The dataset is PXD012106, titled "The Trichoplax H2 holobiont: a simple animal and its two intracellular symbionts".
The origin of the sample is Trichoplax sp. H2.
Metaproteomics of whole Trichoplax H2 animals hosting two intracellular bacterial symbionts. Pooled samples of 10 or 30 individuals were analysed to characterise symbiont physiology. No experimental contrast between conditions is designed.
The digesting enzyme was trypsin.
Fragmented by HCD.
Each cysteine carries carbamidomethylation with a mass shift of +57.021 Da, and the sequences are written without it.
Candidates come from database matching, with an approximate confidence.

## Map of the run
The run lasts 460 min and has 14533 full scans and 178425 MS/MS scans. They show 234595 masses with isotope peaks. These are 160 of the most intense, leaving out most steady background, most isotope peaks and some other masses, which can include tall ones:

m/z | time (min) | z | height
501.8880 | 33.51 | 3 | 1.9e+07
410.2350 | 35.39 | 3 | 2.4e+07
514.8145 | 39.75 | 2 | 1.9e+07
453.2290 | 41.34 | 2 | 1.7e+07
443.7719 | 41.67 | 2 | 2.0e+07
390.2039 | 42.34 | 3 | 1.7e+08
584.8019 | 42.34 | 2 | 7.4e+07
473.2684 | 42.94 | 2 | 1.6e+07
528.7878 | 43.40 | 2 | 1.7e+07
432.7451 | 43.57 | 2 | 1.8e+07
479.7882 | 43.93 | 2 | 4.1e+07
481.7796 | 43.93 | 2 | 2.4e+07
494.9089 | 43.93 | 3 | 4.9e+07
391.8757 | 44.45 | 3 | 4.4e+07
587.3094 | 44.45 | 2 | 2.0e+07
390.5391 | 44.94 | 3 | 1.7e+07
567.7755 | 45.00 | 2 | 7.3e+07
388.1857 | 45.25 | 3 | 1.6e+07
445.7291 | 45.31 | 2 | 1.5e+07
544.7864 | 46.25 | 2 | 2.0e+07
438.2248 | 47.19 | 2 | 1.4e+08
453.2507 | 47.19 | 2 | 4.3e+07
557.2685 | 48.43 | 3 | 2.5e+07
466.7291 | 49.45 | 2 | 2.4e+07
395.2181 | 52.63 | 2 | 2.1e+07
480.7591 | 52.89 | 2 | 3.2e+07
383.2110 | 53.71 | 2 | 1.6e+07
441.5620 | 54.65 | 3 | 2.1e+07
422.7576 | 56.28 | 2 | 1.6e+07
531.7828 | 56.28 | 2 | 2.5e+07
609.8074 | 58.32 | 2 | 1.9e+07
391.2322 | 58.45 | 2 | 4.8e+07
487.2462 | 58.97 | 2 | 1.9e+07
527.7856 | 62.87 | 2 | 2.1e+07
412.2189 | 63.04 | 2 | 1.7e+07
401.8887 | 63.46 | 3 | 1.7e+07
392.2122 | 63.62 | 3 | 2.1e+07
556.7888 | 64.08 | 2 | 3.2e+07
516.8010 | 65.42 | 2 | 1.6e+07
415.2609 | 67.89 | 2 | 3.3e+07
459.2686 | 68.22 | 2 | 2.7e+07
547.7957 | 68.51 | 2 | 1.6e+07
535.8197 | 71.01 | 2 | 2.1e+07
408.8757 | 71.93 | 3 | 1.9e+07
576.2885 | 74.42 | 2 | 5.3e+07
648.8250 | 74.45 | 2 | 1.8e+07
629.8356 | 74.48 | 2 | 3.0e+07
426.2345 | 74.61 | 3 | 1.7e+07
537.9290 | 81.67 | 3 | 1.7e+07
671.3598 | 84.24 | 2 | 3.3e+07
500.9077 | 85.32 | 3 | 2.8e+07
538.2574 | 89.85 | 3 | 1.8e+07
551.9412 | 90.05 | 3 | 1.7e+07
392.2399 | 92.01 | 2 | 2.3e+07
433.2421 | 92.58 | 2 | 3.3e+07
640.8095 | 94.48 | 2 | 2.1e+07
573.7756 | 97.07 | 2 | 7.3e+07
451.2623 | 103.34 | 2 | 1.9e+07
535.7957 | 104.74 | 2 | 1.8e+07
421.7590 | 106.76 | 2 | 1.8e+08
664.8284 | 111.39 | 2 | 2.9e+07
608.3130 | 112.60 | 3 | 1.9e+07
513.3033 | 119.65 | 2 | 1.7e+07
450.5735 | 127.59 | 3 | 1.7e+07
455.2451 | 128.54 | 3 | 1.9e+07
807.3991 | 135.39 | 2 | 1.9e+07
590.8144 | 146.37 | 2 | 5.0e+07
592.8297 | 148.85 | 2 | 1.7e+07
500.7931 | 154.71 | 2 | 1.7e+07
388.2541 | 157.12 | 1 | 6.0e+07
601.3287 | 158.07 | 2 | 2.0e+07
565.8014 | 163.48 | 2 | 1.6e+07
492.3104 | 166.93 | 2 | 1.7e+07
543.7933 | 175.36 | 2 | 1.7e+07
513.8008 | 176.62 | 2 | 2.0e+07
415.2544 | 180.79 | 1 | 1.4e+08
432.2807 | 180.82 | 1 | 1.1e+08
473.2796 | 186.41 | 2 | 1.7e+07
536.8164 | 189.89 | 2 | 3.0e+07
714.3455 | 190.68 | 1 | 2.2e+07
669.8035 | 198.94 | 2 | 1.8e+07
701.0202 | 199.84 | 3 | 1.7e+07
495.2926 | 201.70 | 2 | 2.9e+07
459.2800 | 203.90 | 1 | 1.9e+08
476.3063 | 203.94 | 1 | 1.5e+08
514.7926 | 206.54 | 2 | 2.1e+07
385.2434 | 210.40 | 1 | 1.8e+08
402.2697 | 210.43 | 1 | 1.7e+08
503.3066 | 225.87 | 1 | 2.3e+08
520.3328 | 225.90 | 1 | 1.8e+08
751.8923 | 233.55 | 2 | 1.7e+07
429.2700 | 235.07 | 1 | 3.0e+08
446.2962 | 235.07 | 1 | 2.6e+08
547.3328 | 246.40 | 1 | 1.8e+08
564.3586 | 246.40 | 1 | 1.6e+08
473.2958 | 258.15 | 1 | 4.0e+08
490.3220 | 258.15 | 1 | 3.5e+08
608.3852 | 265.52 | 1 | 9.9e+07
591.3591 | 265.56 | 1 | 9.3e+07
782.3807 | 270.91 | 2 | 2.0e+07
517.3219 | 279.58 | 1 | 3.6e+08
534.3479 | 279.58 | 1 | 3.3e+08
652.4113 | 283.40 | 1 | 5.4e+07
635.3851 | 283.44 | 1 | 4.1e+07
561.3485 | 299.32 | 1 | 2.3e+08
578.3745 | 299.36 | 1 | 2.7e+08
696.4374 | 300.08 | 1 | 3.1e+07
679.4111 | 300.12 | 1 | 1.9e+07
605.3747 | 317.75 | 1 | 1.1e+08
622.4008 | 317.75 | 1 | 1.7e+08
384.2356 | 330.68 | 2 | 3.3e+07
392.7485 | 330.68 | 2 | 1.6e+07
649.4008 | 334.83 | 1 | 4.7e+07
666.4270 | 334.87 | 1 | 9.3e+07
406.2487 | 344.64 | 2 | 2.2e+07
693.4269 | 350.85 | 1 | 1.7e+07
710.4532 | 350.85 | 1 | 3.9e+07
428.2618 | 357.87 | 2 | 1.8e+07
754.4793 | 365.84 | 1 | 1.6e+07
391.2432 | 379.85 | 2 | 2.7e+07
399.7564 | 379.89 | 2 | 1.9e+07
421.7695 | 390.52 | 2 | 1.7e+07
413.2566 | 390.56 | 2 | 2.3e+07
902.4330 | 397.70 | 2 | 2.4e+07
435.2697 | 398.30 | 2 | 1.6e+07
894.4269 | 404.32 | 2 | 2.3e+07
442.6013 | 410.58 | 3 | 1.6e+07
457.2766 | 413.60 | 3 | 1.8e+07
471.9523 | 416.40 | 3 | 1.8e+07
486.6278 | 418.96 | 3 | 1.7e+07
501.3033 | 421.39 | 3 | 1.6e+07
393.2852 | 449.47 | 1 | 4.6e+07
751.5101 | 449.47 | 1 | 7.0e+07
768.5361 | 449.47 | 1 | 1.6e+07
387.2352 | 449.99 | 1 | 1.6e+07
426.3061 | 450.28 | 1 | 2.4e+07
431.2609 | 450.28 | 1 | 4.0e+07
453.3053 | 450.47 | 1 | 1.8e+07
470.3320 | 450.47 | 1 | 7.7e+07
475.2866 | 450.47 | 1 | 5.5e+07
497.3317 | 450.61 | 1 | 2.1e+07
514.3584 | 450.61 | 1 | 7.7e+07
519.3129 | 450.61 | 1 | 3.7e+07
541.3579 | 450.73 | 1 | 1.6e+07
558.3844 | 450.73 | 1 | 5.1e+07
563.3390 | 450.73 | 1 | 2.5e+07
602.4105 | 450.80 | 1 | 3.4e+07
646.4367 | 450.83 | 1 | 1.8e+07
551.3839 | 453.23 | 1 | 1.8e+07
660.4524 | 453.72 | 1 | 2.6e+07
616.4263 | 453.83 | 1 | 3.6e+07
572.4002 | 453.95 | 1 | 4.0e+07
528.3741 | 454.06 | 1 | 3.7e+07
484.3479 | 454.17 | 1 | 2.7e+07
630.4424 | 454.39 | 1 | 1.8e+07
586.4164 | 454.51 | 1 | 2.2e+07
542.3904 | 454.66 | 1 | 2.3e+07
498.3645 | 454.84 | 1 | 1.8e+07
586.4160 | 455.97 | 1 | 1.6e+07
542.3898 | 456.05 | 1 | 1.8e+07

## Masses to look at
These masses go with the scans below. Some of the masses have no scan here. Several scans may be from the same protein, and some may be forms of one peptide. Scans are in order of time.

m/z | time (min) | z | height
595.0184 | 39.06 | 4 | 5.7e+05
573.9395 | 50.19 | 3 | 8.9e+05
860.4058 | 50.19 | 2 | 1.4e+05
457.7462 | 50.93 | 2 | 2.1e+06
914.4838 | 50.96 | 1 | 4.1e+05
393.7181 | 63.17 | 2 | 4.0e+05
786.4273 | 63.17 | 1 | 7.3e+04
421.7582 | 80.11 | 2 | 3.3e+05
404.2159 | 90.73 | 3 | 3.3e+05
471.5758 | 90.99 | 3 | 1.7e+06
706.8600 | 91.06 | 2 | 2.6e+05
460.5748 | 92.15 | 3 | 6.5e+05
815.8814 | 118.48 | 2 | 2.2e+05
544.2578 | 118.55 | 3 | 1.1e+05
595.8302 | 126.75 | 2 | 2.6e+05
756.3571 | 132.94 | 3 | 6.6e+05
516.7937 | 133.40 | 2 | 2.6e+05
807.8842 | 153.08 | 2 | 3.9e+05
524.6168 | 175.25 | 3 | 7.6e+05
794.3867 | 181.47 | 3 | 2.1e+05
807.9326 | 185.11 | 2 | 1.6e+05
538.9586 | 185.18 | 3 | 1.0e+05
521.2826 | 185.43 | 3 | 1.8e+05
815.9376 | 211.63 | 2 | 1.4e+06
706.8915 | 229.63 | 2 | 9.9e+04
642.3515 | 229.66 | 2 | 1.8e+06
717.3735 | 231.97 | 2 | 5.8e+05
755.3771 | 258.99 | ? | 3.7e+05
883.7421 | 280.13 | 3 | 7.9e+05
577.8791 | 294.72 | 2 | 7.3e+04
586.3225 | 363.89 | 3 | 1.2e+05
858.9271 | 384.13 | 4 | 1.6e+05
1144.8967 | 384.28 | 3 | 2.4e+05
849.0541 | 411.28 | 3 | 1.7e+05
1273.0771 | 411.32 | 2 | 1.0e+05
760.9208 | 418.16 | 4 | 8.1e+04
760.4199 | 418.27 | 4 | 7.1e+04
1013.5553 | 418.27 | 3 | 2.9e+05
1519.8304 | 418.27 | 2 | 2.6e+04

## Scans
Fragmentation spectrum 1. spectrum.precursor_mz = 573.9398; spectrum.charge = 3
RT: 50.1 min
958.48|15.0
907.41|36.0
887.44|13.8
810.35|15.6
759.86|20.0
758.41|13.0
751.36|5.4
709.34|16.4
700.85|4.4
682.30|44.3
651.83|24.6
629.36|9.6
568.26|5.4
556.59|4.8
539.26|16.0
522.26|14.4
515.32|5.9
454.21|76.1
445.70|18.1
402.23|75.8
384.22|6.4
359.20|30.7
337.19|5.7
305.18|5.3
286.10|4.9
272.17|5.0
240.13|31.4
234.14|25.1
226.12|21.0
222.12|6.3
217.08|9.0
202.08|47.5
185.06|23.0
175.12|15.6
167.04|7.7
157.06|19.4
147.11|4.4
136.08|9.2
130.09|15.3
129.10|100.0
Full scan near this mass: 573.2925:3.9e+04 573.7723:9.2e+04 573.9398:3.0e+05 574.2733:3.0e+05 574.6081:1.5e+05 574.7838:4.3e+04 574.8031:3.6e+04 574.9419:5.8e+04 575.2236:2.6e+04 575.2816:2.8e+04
Proposed sequence: SNTDSEKAEENLPASK (firm, 99%)
Protein: Uncharacterized protein (TRIADDRAFT_59650, B3S623, Trichoplax adhaerens)
Interpreted peaks: y1-H2O at 129.10, y1-NH3 at 130.09, y1 at 147.11, b2-NH3 at 185.06, b2 at 202.08, int TD at 217.08, y2 at 234.14, b3-NH3 at 286.10, y3 at 305.18, y4-H2O at 384.22, y4 at 402.23, y5 at 515.32, precursor-NH3³⁺ at 568.26, y6 at 629.36, y12²⁺ at 651.83, y13²⁺ at 709.34, y14-NH3²⁺ at 751.36, y7 at 758.41, y14²⁺ at 759.86, y8 at 887.44, y9 at 958.48

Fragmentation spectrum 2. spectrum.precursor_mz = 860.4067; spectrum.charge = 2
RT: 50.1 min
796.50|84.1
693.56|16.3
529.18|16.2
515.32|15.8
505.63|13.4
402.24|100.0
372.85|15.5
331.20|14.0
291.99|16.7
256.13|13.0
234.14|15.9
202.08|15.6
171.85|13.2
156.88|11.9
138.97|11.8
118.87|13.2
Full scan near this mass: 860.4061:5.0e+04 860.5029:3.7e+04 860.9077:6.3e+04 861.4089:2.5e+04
Same neutral mass as scan 1, in a different charge state and at about the same time. The peaks in common include that scan's b2, y2, y4 and y5.
Proposed sequence: SNTDSEKAEENLPASK (good, 90%)
Protein: Uncharacterized protein (TRIADDRAFT_59650, B3S623, Trichoplax adhaerens)
Interpreted peaks: b2 at 202.08, y2 at 234.14, int PAS at 256.13, y4 at 402.24, y5 at 515.32

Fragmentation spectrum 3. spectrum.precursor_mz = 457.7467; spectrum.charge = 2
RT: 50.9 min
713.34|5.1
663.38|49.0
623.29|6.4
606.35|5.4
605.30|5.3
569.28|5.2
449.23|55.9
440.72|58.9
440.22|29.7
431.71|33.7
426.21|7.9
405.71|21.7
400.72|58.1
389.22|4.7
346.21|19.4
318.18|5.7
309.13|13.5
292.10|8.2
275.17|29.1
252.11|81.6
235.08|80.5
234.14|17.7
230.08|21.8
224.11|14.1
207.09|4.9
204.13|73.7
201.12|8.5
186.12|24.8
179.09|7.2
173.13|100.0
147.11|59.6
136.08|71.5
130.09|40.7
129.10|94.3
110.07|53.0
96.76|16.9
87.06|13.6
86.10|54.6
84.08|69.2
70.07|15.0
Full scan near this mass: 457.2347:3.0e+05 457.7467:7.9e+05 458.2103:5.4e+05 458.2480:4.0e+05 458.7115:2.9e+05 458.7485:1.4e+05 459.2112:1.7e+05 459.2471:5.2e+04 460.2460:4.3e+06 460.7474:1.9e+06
Proposed sequence: NHGFLAAGK (firm, 99%)
Protein: Class II aldolase/adducin N-terminal domain-containing protein (TRIADDRAFT_3859, B3RT80, Trichoplax adhaerens)
Interpreted peaks: imm(K-NH3) at 84.08, imm(L/I) at 86.10, a1 at 87.06, imm(H) at 110.07, y1-H2O at 129.10, y1-NH3 at 130.09, y1 at 147.11, y2-H2O at 186.12, y2 at 204.13, a2 at 224.11, b2-NH3 at 235.08, b2 at 252.11, y3 at 275.17, b3-NH3 at 292.10, b3 at 309.13, int GFL at 318.18, y4 at 346.21, int GFLA at 389.22, y8²⁺ at 400.72, precursor-NH3²⁺ at 449.23, b5 at 569.28, b6-NH3 at 623.29, y7 at 663.38

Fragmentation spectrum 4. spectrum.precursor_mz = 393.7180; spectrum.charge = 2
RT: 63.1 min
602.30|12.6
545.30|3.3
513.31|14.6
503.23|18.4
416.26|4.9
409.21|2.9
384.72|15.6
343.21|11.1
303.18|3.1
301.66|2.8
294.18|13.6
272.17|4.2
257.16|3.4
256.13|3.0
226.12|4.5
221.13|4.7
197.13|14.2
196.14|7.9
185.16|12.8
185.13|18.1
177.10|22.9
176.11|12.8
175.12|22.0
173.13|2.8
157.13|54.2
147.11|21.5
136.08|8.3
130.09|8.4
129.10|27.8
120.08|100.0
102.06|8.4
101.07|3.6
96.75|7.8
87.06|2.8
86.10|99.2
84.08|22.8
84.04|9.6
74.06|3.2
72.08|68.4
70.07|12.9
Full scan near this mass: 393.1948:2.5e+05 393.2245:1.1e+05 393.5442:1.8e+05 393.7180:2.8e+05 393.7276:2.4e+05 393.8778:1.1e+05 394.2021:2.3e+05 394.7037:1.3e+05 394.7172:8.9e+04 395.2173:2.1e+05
Proposed sequence: AIVCAPR (firm, 99%)
Protein: Uncharacterized protein (TRIADDRAFT_54964, B3RTH1, Trichoplax adhaerens)
Interpreted peaks: imm(P) at 70.07, imm(V) at 72.08, imm(L/I) at 86.10, a2 at 157.13, y1 at 175.12, b2 at 185.13, y2 at 272.17, y5²⁺ at 301.66, y3 at 343.21, y4 at 503.23, y5 at 602.30

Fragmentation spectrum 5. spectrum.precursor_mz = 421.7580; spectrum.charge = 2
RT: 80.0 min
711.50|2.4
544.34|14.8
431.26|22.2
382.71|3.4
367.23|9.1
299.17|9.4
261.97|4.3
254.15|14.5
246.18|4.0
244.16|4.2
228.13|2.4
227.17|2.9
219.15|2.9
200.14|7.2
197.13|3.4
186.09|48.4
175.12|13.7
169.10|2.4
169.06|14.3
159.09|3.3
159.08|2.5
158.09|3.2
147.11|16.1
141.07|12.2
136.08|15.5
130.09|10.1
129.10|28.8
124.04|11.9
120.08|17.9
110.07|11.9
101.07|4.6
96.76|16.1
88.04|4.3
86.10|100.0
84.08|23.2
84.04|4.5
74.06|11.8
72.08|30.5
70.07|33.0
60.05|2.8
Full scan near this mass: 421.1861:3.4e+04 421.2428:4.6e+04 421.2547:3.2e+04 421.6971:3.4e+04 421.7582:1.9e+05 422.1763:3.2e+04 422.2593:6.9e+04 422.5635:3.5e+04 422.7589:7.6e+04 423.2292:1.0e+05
Proposed sequence: ANIIGQVK (good, 85%); alternatively something else (speculative, 15%)
Protein: Uncharacterized protein (TRIADDRAFT_54964, B3RTH1, Trichoplax adhaerens)
Interpreted peaks: imm(V) at 72.08, imm(Q-NH3) at 84.04, imm(K-NH3) at 84.08, imm(L/I) at 86.10, imm(Q) at 101.07, y1-H2O at 129.10, y1-NH3 at 130.09, y1 at 147.11, a2 at 158.09, b2-NH3 at 169.06, b2 at 186.09, int NI-CO at 200.14, int II at 227.17, int NI at 228.13, y2 at 246.18, b3 at 299.17, y4 at 431.26, y5 at 544.34

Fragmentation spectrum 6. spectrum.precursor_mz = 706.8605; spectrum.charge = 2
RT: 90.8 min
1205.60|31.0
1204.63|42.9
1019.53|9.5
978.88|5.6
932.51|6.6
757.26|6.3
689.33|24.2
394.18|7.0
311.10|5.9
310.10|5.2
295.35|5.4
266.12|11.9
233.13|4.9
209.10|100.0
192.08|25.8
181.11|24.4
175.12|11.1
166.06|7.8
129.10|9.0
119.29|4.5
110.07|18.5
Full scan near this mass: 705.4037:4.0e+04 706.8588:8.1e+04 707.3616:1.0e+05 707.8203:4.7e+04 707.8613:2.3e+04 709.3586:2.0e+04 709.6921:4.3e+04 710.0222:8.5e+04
Proposed sequence: AHGQSSLESELVR (good, 90%)
Protein: T-complex protein 1 subunit alpha (TRIADDRAFT_63350, B3S2A0, Trichoplax adhaerens)
Interpreted peaks: imm(H) at 110.07, y1 at 175.12, a2 at 181.11, b2 at 209.10, b3 at 266.12, b4 at 394.18, y8 at 932.51, y9 at 1019.53, y11 at 1204.63

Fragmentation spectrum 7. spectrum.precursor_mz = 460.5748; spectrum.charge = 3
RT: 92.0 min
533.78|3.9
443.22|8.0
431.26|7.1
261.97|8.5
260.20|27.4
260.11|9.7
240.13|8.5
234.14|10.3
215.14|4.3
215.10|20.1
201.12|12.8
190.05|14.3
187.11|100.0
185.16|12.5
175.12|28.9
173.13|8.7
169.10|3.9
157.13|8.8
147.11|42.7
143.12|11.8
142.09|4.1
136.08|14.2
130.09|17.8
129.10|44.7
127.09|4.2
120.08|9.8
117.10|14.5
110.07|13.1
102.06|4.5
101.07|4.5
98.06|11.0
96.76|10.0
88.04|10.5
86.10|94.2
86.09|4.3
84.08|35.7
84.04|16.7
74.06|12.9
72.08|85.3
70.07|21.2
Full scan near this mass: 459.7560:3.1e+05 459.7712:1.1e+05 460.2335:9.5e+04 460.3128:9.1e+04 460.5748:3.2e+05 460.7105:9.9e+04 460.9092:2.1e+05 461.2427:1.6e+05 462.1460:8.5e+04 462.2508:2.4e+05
Proposed sequence: DVVCAIHLHTSK (good, 90%)
Protein: Class II aldolase/adducin N-terminal domain-containing protein (TRIADDRAFT_3859, B3RT80, Trichoplax adhaerens)
Interpreted peaks: imm(V) at 72.08, y1²⁺ at 74.06, imm(K-NH3) at 84.08, imm(L/I) at 86.10, a1 at 88.04, imm(H) at 110.07, y1-H2O at 129.10, y1-NH3 at 130.09, y1 at 147.11, a2 at 187.11, b2 at 215.10, y2 at 234.14, int VC at 260.11, y9²⁺ at 533.78

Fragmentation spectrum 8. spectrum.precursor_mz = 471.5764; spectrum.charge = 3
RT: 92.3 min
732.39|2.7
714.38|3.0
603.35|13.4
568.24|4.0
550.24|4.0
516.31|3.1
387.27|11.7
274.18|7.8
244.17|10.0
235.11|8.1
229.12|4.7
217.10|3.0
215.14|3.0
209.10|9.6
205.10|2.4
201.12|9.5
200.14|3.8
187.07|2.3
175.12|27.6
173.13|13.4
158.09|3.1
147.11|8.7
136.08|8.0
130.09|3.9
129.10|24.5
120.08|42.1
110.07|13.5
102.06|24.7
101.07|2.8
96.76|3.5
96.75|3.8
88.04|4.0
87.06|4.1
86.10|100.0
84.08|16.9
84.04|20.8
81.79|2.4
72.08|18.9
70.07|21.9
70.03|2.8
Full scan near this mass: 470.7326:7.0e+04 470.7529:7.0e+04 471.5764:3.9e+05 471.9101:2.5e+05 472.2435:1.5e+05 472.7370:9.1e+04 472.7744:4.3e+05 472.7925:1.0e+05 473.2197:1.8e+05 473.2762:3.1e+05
Proposed sequence: AHGQSSLESELVR (firm, 99%)
Protein: T-complex protein 1 subunit alpha (TRIADDRAFT_63350, B3S2A0, Trichoplax adhaerens)
Interpreted peaks: imm(V) at 72.08, imm(E-H2O) at 84.04, imm(L/I) at 86.10, imm(Q) at 101.07, imm(E) at 102.06, imm(H) at 110.07, y1-NH3 at 158.09, int SL-CO at 173.13, y1 at 175.12, int SL at 201.12, b2 at 209.10, y2 at 274.18, y3 at 387.27, y4 at 516.31, b6-H2O at 550.24, b6 at 568.24, y5 at 603.35, y6-H2O at 714.38, y6 at 732.39

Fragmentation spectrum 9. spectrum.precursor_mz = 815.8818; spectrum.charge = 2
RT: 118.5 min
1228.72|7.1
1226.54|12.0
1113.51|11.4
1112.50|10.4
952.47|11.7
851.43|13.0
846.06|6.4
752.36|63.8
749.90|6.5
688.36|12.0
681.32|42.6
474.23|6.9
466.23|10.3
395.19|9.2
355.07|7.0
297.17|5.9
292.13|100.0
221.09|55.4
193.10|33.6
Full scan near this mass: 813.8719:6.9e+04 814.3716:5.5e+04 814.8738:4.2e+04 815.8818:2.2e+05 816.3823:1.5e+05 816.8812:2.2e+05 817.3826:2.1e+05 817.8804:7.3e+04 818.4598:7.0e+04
Proposed sequence: GYALNCTVASQAM[Oxidation]TK (firm, 99%)
Protein: T-complex protein 1 subunit alpha (TRIADDRAFT_63350, B3S2A0, Trichoplax adhaerens)
Interpreted peaks: a2 at 193.10, b2 at 221.09, b3 at 292.13, y3 at 395.19, y4 at 466.23, y6 at 681.32, y7-CH4SO at 688.36, y7 at 752.36, y8 at 851.43, y9 at 952.47, y10 at 1112.50, y10 iso1 at 1113.51, y11 at 1226.54

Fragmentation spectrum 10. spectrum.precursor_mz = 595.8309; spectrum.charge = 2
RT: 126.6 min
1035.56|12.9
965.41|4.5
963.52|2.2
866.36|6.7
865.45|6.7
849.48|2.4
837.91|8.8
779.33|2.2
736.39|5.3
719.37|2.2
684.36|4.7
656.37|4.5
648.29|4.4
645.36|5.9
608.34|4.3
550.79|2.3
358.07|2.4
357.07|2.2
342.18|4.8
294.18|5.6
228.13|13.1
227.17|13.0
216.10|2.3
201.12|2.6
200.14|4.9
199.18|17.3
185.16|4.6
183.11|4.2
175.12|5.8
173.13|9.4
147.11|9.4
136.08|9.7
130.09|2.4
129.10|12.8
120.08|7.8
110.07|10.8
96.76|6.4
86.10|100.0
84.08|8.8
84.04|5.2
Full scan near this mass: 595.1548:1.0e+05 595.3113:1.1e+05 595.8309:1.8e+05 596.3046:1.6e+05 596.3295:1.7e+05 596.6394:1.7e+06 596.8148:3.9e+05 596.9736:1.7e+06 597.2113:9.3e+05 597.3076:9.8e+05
Proposed sequence: INNLQSGAVFK (firm, 99%)
Protein: Uncharacterized protein (TRIADDRAFT_54964, B3RTH1, Trichoplax adhaerens)
Interpreted peaks: imm(Q-NH3) at 84.04, imm(K-NH3) at 84.08, imm(L/I) at 86.10, imm(F) at 120.08, y1-H2O at 129.10, y1-NH3 at 130.09, y1 at 147.11, a2 at 200.14, int QS at 216.10, b2 at 228.13, y2 at 294.18, b3 at 342.18, y6 at 608.34, y7-NH3 at 719.37, y7 at 736.39, y8 at 849.48, y9 at 963.52

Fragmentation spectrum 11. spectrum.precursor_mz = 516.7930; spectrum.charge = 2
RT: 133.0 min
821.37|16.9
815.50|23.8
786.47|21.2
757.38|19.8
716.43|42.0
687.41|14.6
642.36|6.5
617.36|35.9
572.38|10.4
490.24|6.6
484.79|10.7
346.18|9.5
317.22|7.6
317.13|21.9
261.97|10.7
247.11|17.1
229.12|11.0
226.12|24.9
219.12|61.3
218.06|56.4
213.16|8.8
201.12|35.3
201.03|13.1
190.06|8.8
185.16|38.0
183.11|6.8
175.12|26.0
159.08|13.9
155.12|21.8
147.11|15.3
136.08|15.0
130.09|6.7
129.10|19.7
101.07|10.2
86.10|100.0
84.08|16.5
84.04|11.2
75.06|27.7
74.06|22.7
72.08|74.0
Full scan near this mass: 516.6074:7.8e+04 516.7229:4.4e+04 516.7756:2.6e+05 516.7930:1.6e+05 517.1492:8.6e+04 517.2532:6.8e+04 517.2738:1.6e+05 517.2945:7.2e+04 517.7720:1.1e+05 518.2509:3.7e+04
Proposed sequence: M[Oxidation]VVDAALAVK (firm, 99%)
Protein: T-complex protein 1 subunit alpha (TRIADDRAFT_63350, B3S2A0, Trichoplax adhaerens)
Interpreted peaks: imm(V) at 72.08, imm(K-NH3) at 84.08, imm(L/I) at 86.10, y1-H2O at 129.10, y1-NH3 at 130.09, y1 at 147.11, b2-CH4SO at 183.11, a2 at 219.12, b2 at 247.11, y3 at 317.22, b3 at 346.18, y6 at 572.38, y7 at 687.41, y8 at 786.47

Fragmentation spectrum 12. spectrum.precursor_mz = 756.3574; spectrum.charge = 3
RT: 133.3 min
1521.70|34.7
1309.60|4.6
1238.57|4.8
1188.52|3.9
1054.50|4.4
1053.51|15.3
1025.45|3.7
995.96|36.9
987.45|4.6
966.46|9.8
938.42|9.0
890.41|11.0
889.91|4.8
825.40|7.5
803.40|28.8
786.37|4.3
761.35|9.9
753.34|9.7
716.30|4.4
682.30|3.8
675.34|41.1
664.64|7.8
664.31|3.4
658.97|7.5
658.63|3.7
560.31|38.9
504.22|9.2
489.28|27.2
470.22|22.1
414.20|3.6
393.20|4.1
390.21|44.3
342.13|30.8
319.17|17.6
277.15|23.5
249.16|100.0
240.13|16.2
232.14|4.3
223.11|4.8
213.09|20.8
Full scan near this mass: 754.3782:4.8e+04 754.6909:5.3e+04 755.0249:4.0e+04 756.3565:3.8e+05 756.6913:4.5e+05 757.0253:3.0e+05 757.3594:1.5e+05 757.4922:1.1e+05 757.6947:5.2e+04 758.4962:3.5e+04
Proposed sequence: LYPDEKPDAGQSYQDAVASGR (firm, 99%)
Protein: T-complex protein 1 subunit alpha (TRIADDRAFT_63350, B3S2A0, Trichoplax adhaerens)
Interpreted peaks: int PD at 213.09, y2 at 232.14, a2 at 249.16, b2 at 277.15, y3 at 319.17, int PDE at 342.13, y4 at 390.21, y8-H2O²⁺ at 393.20, int QDAV at 414.20, int PDEK at 470.22, y5 at 489.28, y6 at 560.31, y19³⁺ at 664.31, y19³⁺ iso1 at 664.64, y7 at 675.34, int PDEKPD at 682.30, y15²⁺ at 761.35, y8-NH3 at 786.37, y8 at 803.40, y16²⁺ at 825.40, y18-H2O²⁺ at 938.42, y9 at 966.46, y19-NH3²⁺ at 987.45, y19²⁺ at 995.96, y12 at 1238.57, y13 at 1309.60, y15 at 1521.70

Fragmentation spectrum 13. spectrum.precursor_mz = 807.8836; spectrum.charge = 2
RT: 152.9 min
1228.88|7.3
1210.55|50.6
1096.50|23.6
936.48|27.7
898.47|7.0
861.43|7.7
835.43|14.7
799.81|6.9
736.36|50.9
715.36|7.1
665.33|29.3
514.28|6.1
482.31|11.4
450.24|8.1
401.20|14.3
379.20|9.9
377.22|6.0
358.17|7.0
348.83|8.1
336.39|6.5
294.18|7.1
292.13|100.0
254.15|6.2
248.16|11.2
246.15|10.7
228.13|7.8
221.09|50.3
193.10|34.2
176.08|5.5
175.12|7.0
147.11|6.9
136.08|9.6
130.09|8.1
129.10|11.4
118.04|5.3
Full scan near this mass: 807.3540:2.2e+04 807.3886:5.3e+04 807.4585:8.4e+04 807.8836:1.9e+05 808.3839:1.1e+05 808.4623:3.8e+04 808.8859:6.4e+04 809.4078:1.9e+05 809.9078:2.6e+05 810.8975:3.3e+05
Relative to scan 9, the neutral mass is about 16.00 Da lighter. Recurring here: scan 9's b2 and b3. Moved by the same mass: that scan's y3 to 379.20, y4 to 450.24, y6 to 665.33, y7 to 736.36, y8 to 835.43.
Proposed sequence: GYALNCTVASQAMTK (firm, 99%)
Protein: T-complex protein 1 subunit alpha (TRIADDRAFT_63350, B3S2A0, Trichoplax adhaerens)
Interpreted peaks: y1-H2O at 129.10, y1-NH3 at 130.09, imm(Y) at 136.08, y1 at 147.11, a2 at 193.10, b2 at 221.09, int LN at 228.13, y2 at 248.16, b3 at 292.13, y3 at 379.20, y4 at 450.24, y6 at 665.33, y7 at 736.36, y8 at 835.43, y9 at 936.48, y10 at 1096.50, y11 at 1210.55

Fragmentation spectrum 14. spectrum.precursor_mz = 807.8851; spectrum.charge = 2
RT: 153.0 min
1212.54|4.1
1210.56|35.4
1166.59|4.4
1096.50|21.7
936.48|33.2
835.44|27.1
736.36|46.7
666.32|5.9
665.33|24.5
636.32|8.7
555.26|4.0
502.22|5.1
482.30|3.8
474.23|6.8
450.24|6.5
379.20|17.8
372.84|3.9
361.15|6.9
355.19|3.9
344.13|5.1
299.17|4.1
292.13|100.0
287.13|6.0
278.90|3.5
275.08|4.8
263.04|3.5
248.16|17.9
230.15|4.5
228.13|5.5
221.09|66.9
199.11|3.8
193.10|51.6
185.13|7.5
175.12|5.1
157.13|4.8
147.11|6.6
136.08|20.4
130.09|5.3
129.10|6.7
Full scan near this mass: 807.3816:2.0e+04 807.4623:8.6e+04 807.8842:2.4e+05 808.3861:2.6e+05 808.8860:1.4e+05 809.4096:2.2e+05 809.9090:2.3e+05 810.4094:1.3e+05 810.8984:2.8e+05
The same precursor as scan 13 and at about the same time. The peaks in common include that scan's y3, y4, y6, y7, y8, y9, y10 and y11.
Proposed sequence: GYALNCTVASQAMTK (firm, 99%)
Protein: T-complex protein 1 subunit alpha (TRIADDRAFT_63350, B3S2A0, Trichoplax adhaerens)
Interpreted peaks: y1-H2O at 129.10, y1-NH3 at 130.09, imm(Y) at 136.08, y1 at 147.11, int AL-CO at 157.13, int AL at 185.13, a2 at 193.10, b2 at 221.09, int LN at 228.13, y2-H2O at 230.15, y2 at 248.16, int NC at 275.08, int ASQ at 287.13, b3 at 292.13, int ALN at 299.17, y3 at 379.20, y4 at 450.24, b5-NH3 at 502.22, y6 at 665.33, y7 at 736.36, y8 at 835.44, y9 at 936.48, y10 at 1096.50, y11 at 1210.56

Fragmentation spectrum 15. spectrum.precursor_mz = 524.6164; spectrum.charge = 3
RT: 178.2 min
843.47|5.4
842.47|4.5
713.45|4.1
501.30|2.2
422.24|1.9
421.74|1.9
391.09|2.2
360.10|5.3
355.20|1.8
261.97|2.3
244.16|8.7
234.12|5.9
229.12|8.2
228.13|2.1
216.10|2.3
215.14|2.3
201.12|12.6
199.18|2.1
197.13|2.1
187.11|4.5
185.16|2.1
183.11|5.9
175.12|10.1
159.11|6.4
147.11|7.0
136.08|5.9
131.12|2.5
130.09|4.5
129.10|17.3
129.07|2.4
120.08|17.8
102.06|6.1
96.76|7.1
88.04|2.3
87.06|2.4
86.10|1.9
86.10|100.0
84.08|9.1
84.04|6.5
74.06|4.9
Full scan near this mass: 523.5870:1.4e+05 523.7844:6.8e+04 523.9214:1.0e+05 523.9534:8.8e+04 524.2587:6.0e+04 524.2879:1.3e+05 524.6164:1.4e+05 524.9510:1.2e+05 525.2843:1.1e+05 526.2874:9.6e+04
Proposed sequence: ICDDELIVIKEPK (good, 90%)
Protein: T-complex protein 1 subunit alpha (TRIADDRAFT_63350, B3S2A0, Trichoplax adhaerens)
Interpreted peaks: y1²⁺ at 74.06, imm(E-H2O) at 84.04, imm(K-NH3) at 84.08, imm(L/I) at 86.10, imm(D) at 88.04, imm(E) at 102.06, y1-H2O at 129.10, y1-NH3 at 130.09, y1 at 147.11, y3²⁺ at 187.11, y2 at 244.16, y3-H2O at 355.20, int DDE at 360.10, int CDD at 391.09, y4 at 501.30, y6 at 713.45

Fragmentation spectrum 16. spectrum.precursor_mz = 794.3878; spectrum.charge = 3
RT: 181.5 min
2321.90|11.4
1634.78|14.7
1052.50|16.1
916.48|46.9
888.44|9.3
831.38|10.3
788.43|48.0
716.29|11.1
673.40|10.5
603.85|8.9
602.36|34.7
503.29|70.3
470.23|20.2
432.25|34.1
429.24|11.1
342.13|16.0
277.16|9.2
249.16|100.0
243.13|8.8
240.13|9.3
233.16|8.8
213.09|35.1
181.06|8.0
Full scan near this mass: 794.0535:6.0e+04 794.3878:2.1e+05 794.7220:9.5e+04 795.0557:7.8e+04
Proposed sequence: LYPDEKPDAGQSYQDAVASGRL selected as M+1 (good, 90%)
Protein: T-complex protein 1 subunit alpha (TRIADDRAFT_63350, B3S2A0, Trichoplax adhaerens)
Interpreted peaks: int PD at 213.09, a2 at 249.16, b2 at 277.16, int PDE at 342.13, y4 at 432.25, int PDEK at 470.23, y5 at 503.29, y6 at 602.36, y7 at 673.40, y8 at 788.43, y9 at 916.48, y20²⁺ at 1052.50, y16 at 1634.78

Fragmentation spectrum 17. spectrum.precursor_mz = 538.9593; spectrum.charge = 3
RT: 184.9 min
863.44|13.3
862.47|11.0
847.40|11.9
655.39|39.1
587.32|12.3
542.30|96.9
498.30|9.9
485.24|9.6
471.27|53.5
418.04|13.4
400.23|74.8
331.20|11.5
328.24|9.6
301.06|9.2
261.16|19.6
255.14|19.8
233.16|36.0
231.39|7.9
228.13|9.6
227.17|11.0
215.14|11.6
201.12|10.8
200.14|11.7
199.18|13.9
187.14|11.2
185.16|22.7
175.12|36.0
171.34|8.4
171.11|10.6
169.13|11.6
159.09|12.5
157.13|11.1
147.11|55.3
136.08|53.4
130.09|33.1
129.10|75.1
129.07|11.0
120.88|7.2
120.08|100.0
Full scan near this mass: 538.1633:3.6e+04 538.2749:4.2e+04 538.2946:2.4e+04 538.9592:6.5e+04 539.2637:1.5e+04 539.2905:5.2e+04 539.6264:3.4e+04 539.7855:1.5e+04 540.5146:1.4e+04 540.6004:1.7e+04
Proposed sequence: FLSQNEQIIAAGAPR (firm, 99%)
Protein: Uncharacterized protein (TRIADDRAFT_54964, B3RTH1, Trichoplax adhaerens)
Interpreted peaks: imm(F) at 120.08, int AG at 129.07, y1 at 175.12, int II-CO at 199.18, int LS at 201.12, int II at 227.17, a2 at 233.16, y2-NH3 at 255.14, b2 at 261.16, y4 at 400.23, y5 at 471.27, y6 at 542.30, y7 at 655.39, b7 at 847.40

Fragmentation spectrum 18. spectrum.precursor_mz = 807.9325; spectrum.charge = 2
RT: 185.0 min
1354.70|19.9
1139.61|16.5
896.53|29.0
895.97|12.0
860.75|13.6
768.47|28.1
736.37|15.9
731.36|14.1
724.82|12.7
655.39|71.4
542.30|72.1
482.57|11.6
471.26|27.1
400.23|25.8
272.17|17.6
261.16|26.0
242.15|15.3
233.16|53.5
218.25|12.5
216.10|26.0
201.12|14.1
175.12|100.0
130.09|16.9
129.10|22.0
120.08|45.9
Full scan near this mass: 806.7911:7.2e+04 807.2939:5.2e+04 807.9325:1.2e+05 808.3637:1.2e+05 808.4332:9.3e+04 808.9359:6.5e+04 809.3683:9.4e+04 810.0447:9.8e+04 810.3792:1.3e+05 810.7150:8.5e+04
Same neutral mass as scan 17, at another charge and at about the same time. Recurring here: scan 17's b2, y1, y4, y5, y6 and y7.
Proposed sequence: FLSQNEQIIAAGAPR (firm, 99%)
Protein: Uncharacterized protein (TRIADDRAFT_54964, B3RTH1, Trichoplax adhaerens)
Interpreted peaks: imm(F) at 120.08, y1 at 175.12, int LS at 201.12, int SQ at 216.10, a2 at 233.16, int QI at 242.15, b2 at 261.16, y2 at 272.17, y4 at 400.23, y5 at 471.26, y6 at 542.30, y7 at 655.39, y8 at 768.47, y9 at 896.53, y11 at 1139.61, y13 at 1354.70

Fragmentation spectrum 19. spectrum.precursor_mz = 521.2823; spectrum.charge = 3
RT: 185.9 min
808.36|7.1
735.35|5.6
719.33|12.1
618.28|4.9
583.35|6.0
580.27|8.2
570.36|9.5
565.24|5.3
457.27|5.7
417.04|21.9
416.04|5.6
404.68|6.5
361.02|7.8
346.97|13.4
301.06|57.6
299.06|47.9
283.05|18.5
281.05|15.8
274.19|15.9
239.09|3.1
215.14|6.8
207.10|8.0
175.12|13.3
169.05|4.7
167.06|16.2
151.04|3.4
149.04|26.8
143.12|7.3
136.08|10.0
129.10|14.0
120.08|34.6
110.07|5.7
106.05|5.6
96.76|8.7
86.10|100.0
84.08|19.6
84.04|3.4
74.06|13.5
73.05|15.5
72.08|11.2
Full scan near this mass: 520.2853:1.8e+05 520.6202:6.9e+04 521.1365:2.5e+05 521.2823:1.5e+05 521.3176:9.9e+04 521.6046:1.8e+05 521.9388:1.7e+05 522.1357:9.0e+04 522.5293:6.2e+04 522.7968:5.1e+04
Proposed sequence: KGVAINFLTNDDVR (good, 90%)
Protein: RNA helicase (TRIADDRAFT_38231, B3S7L7, Trichoplax adhaerens)
Interpreted peaks: imm(V) at 72.08, imm(T) at 74.06, imm(K-NH3) at 84.08, imm(L/I) at 86.10, imm(F) at 120.08, y1 at 175.12, y2 at 274.19, b6 at 583.35, y5 at 618.28, y6 at 719.33

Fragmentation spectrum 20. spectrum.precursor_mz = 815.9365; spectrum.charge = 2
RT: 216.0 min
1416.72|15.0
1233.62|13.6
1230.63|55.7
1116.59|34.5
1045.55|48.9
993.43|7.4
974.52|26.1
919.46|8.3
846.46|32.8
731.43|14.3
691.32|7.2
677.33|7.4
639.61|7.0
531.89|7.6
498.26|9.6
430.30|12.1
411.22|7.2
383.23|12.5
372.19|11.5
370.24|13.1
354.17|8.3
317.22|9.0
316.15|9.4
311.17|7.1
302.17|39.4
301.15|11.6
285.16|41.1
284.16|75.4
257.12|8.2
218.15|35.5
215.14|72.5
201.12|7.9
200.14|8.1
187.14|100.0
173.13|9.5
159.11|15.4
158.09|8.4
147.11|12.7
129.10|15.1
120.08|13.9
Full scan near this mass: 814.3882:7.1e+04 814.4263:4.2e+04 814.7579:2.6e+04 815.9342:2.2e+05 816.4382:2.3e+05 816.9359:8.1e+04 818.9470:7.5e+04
Proposed sequence: TLSVNAAQDATELVAK (firm, 99%)
Protein: T-complex protein 1 subunit alpha (TRIADDRAFT_63350, B3S2A0, Trichoplax adhaerens)
Interpreted peaks: y1-H2O at 129.10, y1 at 147.11, a2 at 187.14, y2-H2O at 200.14, y2-NH3 at 201.12, b2 at 215.14, y2 at 218.15, int NAA at 257.12, b3-H2O at 284.16, int VNA at 285.16, int SVN at 301.15, b3 at 302.17, y3 at 317.22, b4-H2O at 383.23, y4 at 430.30, b5-NH3 at 498.26, y7 at 731.43, y8 at 846.46, y9 at 974.52, y10 at 1045.55, y11 at 1116.59, y12 at 1230.63, y14 at 1416.72

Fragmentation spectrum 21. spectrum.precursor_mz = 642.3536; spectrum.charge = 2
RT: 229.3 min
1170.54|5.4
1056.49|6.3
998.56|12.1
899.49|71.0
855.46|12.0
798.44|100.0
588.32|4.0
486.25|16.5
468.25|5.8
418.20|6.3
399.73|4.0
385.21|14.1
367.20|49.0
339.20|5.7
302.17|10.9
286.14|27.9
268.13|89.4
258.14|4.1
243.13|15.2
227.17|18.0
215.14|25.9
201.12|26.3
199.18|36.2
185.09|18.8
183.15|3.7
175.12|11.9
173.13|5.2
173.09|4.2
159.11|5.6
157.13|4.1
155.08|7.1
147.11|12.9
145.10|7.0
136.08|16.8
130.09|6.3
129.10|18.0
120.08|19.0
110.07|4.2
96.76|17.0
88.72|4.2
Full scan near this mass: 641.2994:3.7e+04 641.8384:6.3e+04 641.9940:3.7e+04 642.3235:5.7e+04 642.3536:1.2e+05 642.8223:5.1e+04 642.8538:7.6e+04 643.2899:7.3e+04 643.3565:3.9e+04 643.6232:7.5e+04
Proposed sequence: [Acetyl]-AATVTPLAVGGER (firm, 99%)
Protein: T-complex protein 1 subunit alpha (TRIADDRAFT_63350, B3S2A0, Trichoplax adhaerens)
Interpreted peaks: int AT-CO at 145.10, int AT-H2O at 155.08, int AT at 173.09, int TV-CO at 173.13, y1 at 175.12, b2 at 185.09, int TV at 201.12, a3 at 258.14, b3-H2O at 268.13, b3 at 286.14, int TVT at 302.17, b4-H2O at 367.20, b4 at 385.21, y8²⁺ at 399.73, y4 at 418.20, b5-H2O at 468.25, b5 at 486.25, y8 at 798.44, y9 at 899.49, y10 at 998.56

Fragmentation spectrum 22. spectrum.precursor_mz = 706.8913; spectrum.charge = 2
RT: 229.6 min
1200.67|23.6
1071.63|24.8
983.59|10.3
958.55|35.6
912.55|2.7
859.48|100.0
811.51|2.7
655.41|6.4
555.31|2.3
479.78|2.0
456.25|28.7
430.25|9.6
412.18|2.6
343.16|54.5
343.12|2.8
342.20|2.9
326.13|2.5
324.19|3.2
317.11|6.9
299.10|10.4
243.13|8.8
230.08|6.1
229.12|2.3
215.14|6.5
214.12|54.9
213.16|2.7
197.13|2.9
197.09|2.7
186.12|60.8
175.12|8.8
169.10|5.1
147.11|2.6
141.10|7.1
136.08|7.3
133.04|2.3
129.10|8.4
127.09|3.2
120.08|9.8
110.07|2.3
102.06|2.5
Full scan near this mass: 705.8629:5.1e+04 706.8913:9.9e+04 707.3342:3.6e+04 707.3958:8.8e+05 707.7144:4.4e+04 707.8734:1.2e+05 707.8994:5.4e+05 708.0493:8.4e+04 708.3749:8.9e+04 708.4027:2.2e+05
Proposed sequence: DNSIATGVPNALLK (good, 90%)
Protein: Disease resistance R13L4/SHOC-2-like LRR domain-containing protein (TRIADDRAFT_27850, B3S1E5, Trichoplax adhaerens)
Interpreted peaks: y1-H2O at 129.10, y1 at 147.11, b2 at 230.08, b3-H2O at 299.10, b3 at 317.11, b4-H2O at 412.18, y6 at 655.41, y8 at 811.51, y9 at 912.55, y10 at 983.59
Probably mixed in: NVEIVPQQAFLR (2+, m/z 707.40): y1 at 175.12, b2 at 214.12, b3 at 343.16, b4 at 456.25, b5 at 555.31, y7 at 859.48, y8 at 958.55, y9 at 1071.63, y10 at 1200.67

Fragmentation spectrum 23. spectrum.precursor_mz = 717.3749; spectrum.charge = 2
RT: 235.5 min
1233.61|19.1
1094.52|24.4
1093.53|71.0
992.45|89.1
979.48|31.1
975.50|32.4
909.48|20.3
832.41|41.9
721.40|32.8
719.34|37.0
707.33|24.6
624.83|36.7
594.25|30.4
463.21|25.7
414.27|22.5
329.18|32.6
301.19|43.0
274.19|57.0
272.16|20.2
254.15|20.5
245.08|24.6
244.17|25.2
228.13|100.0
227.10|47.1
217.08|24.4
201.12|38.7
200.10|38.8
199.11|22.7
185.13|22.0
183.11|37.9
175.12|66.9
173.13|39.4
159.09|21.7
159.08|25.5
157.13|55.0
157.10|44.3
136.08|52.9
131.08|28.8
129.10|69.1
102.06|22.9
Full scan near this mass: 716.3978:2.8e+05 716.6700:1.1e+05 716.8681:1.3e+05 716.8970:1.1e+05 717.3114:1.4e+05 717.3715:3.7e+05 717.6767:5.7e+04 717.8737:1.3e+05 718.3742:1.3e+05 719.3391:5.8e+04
Compared with scan 19, this peptide measures about 128.09 Da lighter. Shared peaks include scan 19's y1, y2 and y6.
Proposed sequence: GVAINFLTNDDVR (firm, 99%)
Protein: RNA helicase (TRIADDRAFT_38231, B3S7L7, Trichoplax adhaerens)
Interpreted peaks: a2 at 129.10, b2 at 157.10, y1 at 175.12, b3 at 228.13, y2 at 274.19, int LTN at 329.18, y6 at 719.34, y7 at 832.41, y8 at 979.48, y9 at 1093.53

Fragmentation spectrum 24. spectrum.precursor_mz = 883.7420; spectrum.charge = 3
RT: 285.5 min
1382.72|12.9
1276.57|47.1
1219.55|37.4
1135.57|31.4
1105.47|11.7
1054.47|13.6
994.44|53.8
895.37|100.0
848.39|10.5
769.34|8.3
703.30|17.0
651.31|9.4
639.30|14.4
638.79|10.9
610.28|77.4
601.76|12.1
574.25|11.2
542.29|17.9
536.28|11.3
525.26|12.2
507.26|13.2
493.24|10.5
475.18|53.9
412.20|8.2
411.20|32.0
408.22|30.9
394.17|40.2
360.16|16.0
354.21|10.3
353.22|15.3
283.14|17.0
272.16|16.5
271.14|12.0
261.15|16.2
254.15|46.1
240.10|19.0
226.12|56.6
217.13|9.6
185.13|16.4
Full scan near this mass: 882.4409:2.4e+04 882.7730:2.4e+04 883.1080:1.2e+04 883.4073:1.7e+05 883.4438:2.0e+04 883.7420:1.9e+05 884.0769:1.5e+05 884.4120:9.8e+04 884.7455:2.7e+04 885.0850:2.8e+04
Proposed sequence: not identified

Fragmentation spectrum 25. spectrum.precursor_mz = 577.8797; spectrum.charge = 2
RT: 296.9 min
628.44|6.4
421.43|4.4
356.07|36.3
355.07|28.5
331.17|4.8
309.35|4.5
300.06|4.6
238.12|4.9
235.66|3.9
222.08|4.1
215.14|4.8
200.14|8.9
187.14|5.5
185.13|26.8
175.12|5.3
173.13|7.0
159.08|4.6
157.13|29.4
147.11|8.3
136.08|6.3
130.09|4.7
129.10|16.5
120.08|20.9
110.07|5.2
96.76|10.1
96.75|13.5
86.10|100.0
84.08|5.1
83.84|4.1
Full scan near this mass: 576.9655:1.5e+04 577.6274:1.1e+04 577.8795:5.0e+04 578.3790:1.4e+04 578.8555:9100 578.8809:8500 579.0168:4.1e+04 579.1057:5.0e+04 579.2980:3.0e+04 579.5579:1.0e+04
Proposed sequence: no peptide assigned

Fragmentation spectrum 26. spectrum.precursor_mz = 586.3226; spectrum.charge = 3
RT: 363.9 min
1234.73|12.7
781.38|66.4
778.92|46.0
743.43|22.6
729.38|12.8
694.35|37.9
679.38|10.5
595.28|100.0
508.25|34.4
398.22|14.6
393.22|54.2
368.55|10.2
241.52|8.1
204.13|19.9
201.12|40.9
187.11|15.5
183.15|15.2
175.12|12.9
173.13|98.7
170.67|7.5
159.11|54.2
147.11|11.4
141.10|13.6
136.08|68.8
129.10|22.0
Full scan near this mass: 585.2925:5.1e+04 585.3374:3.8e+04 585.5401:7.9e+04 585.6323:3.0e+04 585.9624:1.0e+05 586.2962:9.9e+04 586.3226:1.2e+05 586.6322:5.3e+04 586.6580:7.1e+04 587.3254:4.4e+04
Proposed sequence: not identified

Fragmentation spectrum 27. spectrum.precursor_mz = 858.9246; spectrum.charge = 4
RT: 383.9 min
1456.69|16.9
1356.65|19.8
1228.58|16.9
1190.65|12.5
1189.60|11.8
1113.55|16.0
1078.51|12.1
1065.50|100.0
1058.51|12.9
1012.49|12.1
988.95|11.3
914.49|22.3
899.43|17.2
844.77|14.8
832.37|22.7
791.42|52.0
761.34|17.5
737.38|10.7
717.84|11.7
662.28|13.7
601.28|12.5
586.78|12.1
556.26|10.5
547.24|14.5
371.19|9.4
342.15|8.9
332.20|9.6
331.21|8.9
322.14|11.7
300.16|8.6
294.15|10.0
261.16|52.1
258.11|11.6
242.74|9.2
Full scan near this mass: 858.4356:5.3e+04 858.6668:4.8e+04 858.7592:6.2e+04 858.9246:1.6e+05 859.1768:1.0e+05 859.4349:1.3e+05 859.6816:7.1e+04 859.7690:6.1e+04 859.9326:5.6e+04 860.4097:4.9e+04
Proposed sequence: TGYLPLTQDSLIPGPIGYHDYQGIAVDENER selected as M+1 (tentative, 60%); alternatively something else (tentative, 40%)
Protein: Class II aldolase/adducin N-terminal domain-containing protein (TRIADDRAFT_3859, B3RT80, Trichoplax adhaerens), if the peptide is right
Interpreted peaks: a3 at 294.15, b3 at 322.14, y4 at 547.24, y5 at 662.28, y6 at 761.34, y7 at 832.37, b10-H2O at 1058.51, y19²⁺ at 1065.50, y20-NH3²⁺ at 1113.55, b11 at 1189.60

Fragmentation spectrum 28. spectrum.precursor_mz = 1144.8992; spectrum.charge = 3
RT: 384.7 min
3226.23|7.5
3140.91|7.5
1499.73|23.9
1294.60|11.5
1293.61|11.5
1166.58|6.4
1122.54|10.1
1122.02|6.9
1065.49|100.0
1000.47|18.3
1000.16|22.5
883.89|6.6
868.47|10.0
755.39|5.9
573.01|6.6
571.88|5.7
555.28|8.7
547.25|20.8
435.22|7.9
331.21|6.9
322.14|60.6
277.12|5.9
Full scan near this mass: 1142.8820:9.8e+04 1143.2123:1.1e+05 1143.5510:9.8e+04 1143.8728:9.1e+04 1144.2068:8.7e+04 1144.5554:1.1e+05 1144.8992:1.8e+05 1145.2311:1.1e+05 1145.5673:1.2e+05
Proposed sequence: TGYLPLTQDSLIPGPIGYHDYQGIAVDENER selected as M+1 (tentative, 55%); alternatively something else (tentative, 45%)
Protein: Class II aldolase/adducin N-terminal domain-containing protein (TRIADDRAFT_3859, B3RT80, Trichoplax adhaerens), if the peptide is right
Interpreted peaks: b3 at 322.14, b4 at 435.22, y4 at 547.25, int PLTQD at 555.28, y19²⁺ at 1065.49, y20²⁺ at 1122.02, y11 at 1293.61

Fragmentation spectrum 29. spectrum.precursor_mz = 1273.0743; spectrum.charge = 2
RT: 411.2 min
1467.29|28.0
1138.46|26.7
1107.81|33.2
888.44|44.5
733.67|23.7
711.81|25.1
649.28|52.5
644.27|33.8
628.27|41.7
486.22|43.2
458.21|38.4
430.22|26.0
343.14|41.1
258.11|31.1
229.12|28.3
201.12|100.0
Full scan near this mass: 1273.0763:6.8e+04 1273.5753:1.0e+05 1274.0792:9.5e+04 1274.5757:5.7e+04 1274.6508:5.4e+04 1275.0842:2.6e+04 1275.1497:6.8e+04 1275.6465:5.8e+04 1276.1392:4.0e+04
Proposed sequence: DIEQYYNTQIEEMPM[Oxidation]NVADLI (tentative, 60%); alternatively something else (tentative, 40%)
Protein: RNA helicase (TRIADDRAFT_38231, B3S7L7, Trichoplax adhaerens), if the peptide is right
Interpreted peaks: a2 at 201.12, b2 at 229.12, int EQ at 258.11, int PM[Oxidation]NV at 458.21, b4 at 486.22, int PM[Oxidation]NVAD at 644.27, b5 at 649.28, y8 at 888.44, b9-NH3 at 1138.46

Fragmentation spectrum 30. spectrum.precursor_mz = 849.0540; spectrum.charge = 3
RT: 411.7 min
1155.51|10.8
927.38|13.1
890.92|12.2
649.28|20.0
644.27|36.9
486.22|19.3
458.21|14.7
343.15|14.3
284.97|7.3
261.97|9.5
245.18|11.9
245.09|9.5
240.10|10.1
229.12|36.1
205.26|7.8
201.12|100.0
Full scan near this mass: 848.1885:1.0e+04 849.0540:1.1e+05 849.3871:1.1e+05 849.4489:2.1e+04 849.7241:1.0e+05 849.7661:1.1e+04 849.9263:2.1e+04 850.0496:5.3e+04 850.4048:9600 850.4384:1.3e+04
Proposed sequence: DIEQYYNTQIEEM[Oxidation]PMNVADLI (tentative, 55%); alternatively DIEQYYNTQIEEMPM[Oxidation]NVADLI (speculative, 35%)
Same sequence; the site is what is uncertain.
Protein: RNA helicase (TRIADDRAFT_38231, B3S7L7, Trichoplax adhaerens)
Interpreted peaks (first sequence): a2 at 201.12, b2 at 229.12, int M[Oxidation]P at 245.09, y2 at 245.18, b4 at 486.22, b5 at 649.28

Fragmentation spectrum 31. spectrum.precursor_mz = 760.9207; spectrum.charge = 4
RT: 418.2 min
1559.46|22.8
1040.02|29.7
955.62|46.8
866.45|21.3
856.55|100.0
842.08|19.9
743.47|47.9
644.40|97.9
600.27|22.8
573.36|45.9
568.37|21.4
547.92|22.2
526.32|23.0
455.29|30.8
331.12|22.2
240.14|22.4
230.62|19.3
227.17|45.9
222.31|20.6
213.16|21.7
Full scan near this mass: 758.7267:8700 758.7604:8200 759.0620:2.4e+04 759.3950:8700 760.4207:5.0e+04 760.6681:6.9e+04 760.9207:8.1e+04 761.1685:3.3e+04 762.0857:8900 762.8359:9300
Proposed sequence: ILVELADLQDQEVGDGTTSVVIVAAELLK selected as M+2 (good, 90%)
Protein: T-complex protein 1 subunit alpha (TRIADDRAFT_63350, B3S2A0, Trichoplax adhaerens)
Interpreted peaks: int LV at 213.16, b2 at 227.17, int GDGT at 331.12, b4 at 455.29, b5 at 568.37, y5 at 573.36, y6 at 644.40, y7 at 743.47, y8 at 856.55, y9 at 955.62

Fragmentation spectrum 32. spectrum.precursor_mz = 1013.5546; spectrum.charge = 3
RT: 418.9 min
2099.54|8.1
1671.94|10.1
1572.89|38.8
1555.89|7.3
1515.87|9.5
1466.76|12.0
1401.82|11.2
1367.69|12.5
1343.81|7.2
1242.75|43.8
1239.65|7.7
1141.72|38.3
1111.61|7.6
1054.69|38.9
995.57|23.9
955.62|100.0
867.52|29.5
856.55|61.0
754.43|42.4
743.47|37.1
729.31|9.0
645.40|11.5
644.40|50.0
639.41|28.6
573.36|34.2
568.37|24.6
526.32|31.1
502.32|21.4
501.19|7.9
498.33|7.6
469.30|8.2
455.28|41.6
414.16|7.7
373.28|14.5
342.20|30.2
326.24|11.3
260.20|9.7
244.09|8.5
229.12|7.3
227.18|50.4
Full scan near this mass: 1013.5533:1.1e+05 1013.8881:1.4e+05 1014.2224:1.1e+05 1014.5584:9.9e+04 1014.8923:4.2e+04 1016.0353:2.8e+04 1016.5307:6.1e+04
Proposed sequence: ILVELADLQDQEVGDGTTSVVIVAAELLK (firm, 99%)
Protein: T-complex protein 1 subunit alpha (TRIADDRAFT_63350, B3S2A0, Trichoplax adhaerens)
Interpreted peaks: b2 at 227.18, int VE at 229.12, int QD at 244.09, y2 at 260.20, b3 at 326.24, int LVE at 342.20, y3 at 373.28, b4 at 455.28, int QDQE at 501.19, y4 at 502.32, b5 at 568.37, y5 at 573.36, b6 at 639.41, y6 at 644.40, y7 at 743.47, b7 at 754.43, y8 at 856.55, b8 at 867.52, y9 at 955.62, b9 at 995.57, y10 at 1054.69, y11 at 1141.72, y12 at 1242.75, y13 at 1343.81, b12 at 1367.69, b13 at 1466.76, y15 at 1515.87, y16-NH3 at 1555.89, y16 at 1572.89, y17 at 1671.94

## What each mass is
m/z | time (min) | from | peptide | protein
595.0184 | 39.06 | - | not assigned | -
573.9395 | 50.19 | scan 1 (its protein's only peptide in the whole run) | SNTDSEKAEENLPASK | Uncharacterized protein (B3S623) (rests on one peptide)
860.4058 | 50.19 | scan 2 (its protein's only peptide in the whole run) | SNTDSEKAEENLPASK | Uncharacterized protein (B3S623) (rests on one peptide)
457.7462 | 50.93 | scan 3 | NHGFLAAGK | Class II aldolase/adducin N-terminal domain-containing protein (B3RT80)
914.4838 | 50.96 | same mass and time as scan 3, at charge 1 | NHGFLAAGK | Class II aldolase/adducin N-terminal domain-containing protein (B3RT80)
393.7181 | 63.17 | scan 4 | AIVCAPR | Uncharacterized protein (B3RTH1)
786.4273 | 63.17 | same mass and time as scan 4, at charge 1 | AIVCAPR | Uncharacterized protein (B3RTH1)
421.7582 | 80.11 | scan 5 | ANIIGQVK | Uncharacterized protein (B3RTH1)
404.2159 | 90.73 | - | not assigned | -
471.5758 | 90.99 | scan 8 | AHGQSSLESELVR | T-complex protein 1 subunit alpha (B3S2A0)
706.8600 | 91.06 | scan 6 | AHGQSSLESELVR | T-complex protein 1 subunit alpha (B3S2A0)
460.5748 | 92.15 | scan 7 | DVVCAIHLHTSK | Class II aldolase/adducin N-terminal domain-containing protein (B3RT80)
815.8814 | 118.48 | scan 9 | GYALNCTVASQAM[Oxidation]TK | T-complex protein 1 subunit alpha (B3S2A0)
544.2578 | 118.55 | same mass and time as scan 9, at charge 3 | GYALNCTVASQAM[Oxidation]TK | T-complex protein 1 subunit alpha (B3S2A0)
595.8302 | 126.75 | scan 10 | INNLQSGAVFK | Uncharacterized protein (B3RTH1)
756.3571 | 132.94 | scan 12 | LYPDEKPDAGQSYQDAVASGR | T-complex protein 1 subunit alpha (B3S2A0)
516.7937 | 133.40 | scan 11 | M[Oxidation]VVDAALAVK | T-complex protein 1 subunit alpha (B3S2A0)
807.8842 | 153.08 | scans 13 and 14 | GYALNCTVASQAMTK | T-complex protein 1 subunit alpha (B3S2A0)
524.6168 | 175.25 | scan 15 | ICDDELIVIKEPK | T-complex protein 1 subunit alpha (B3S2A0)
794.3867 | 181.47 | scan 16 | LYPDEKPDAGQSYQDAVASGRL selected as M+1 | T-complex protein 1 subunit alpha (B3S2A0)
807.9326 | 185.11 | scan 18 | FLSQNEQIIAAGAPR | Uncharacterized protein (B3RTH1)
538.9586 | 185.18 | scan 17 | FLSQNEQIIAAGAPR | Uncharacterized protein (B3RTH1)
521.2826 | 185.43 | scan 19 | KGVAINFLTNDDVR | RNA helicase (B3S7L7)
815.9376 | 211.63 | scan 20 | TLSVNAAQDATELVAK | T-complex protein 1 subunit alpha (B3S2A0)
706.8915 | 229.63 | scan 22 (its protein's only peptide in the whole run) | DNSIATGVPNALLK | Disease resistance R13L4/SHOC-2-like LRR domain-containing protein (B3S1E5) (rests on one peptide)
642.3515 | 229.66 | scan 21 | [Acetyl]-AATVTPLAVGGER | T-complex protein 1 subunit alpha (B3S2A0)
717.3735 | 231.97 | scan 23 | GVAINFLTNDDVR | RNA helicase (B3S7L7)
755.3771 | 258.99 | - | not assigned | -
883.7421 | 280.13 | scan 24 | not assigned | -
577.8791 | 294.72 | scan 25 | not assigned | -
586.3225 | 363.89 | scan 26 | not assigned | -
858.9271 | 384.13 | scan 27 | TGYLPLTQDSLIPGPIGYHDYQGIAVDENER selected as M+1 (uncertain) | Class II aldolase/adducin N-terminal domain-containing protein (B3RT80), if the peptide is right
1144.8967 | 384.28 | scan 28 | TGYLPLTQDSLIPGPIGYHDYQGIAVDENER selected as M+1 (uncertain) | Class II aldolase/adducin N-terminal domain-containing protein (B3RT80), if the peptide is right
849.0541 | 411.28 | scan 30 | DIEQYYNTQIEEM[Oxidation]PMNVADLI (site uncertain) | RNA helicase (B3S7L7)
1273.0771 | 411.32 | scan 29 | DIEQYYNTQIEEMPM[Oxidation]NVADLI (uncertain) | RNA helicase (B3S7L7), if the peptide is right
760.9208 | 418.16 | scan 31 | ILVELADLQDQEVGDGTTSVVIVAAELLK selected as M+2 | T-complex protein 1 subunit alpha (B3S2A0)
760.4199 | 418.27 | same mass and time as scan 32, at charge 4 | ILVELADLQDQEVGDGTTSVVIVAAELLK | T-complex protein 1 subunit alpha (B3S2A0)
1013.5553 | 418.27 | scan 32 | ILVELADLQDQEVGDGTTSVVIVAAELLK | T-complex protein 1 subunit alpha (B3S2A0)
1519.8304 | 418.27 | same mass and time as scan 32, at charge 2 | ILVELADLQDQEVGDGTTSVVIVAAELLK | T-complex protein 1 subunit alpha (B3S2A0)

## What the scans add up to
- Scans 3 and 7: 2 peptides of Class II aldolase/adducin N-terminal domain-containing protein (TRIADDRAFT_3859, B3RT80, Trichoplax adhaerens). These scans cover residues 109-120 and 176-184 of its 217 residues. Scans 27 and 28 may belong here too.
- Scans 4, 5, 10, 17 and 18: 4 peptides of Uncharacterized protein (TRIADDRAFT_54964, B3RTH1, Trichoplax adhaerens). These scans cover residues 79-89, 149-155 and 290-312 of its 998 residues.
- Scans 6, 8, 9, 11, 12, 13, 14, 15, 16, 20, 21, 31 and 32: 9 peptides of T-complex protein 1 subunit alpha (TRIADDRAFT_63350, B3S2A0, Trichoplax adhaerens). These scans cover residues 2-14, 77-105, 174-183, 203-230, 359-371, 454-469 and 536-557 of its 557 residues.
- Scans 19, 23 and 30: 3 peptides of RNA helicase (TRIADDRAFT_38231, B3S7L7, Trichoplax adhaerens). These scans cover residues 183-196 and 200-220 of its 220 residues. Scan 29 may belong here too.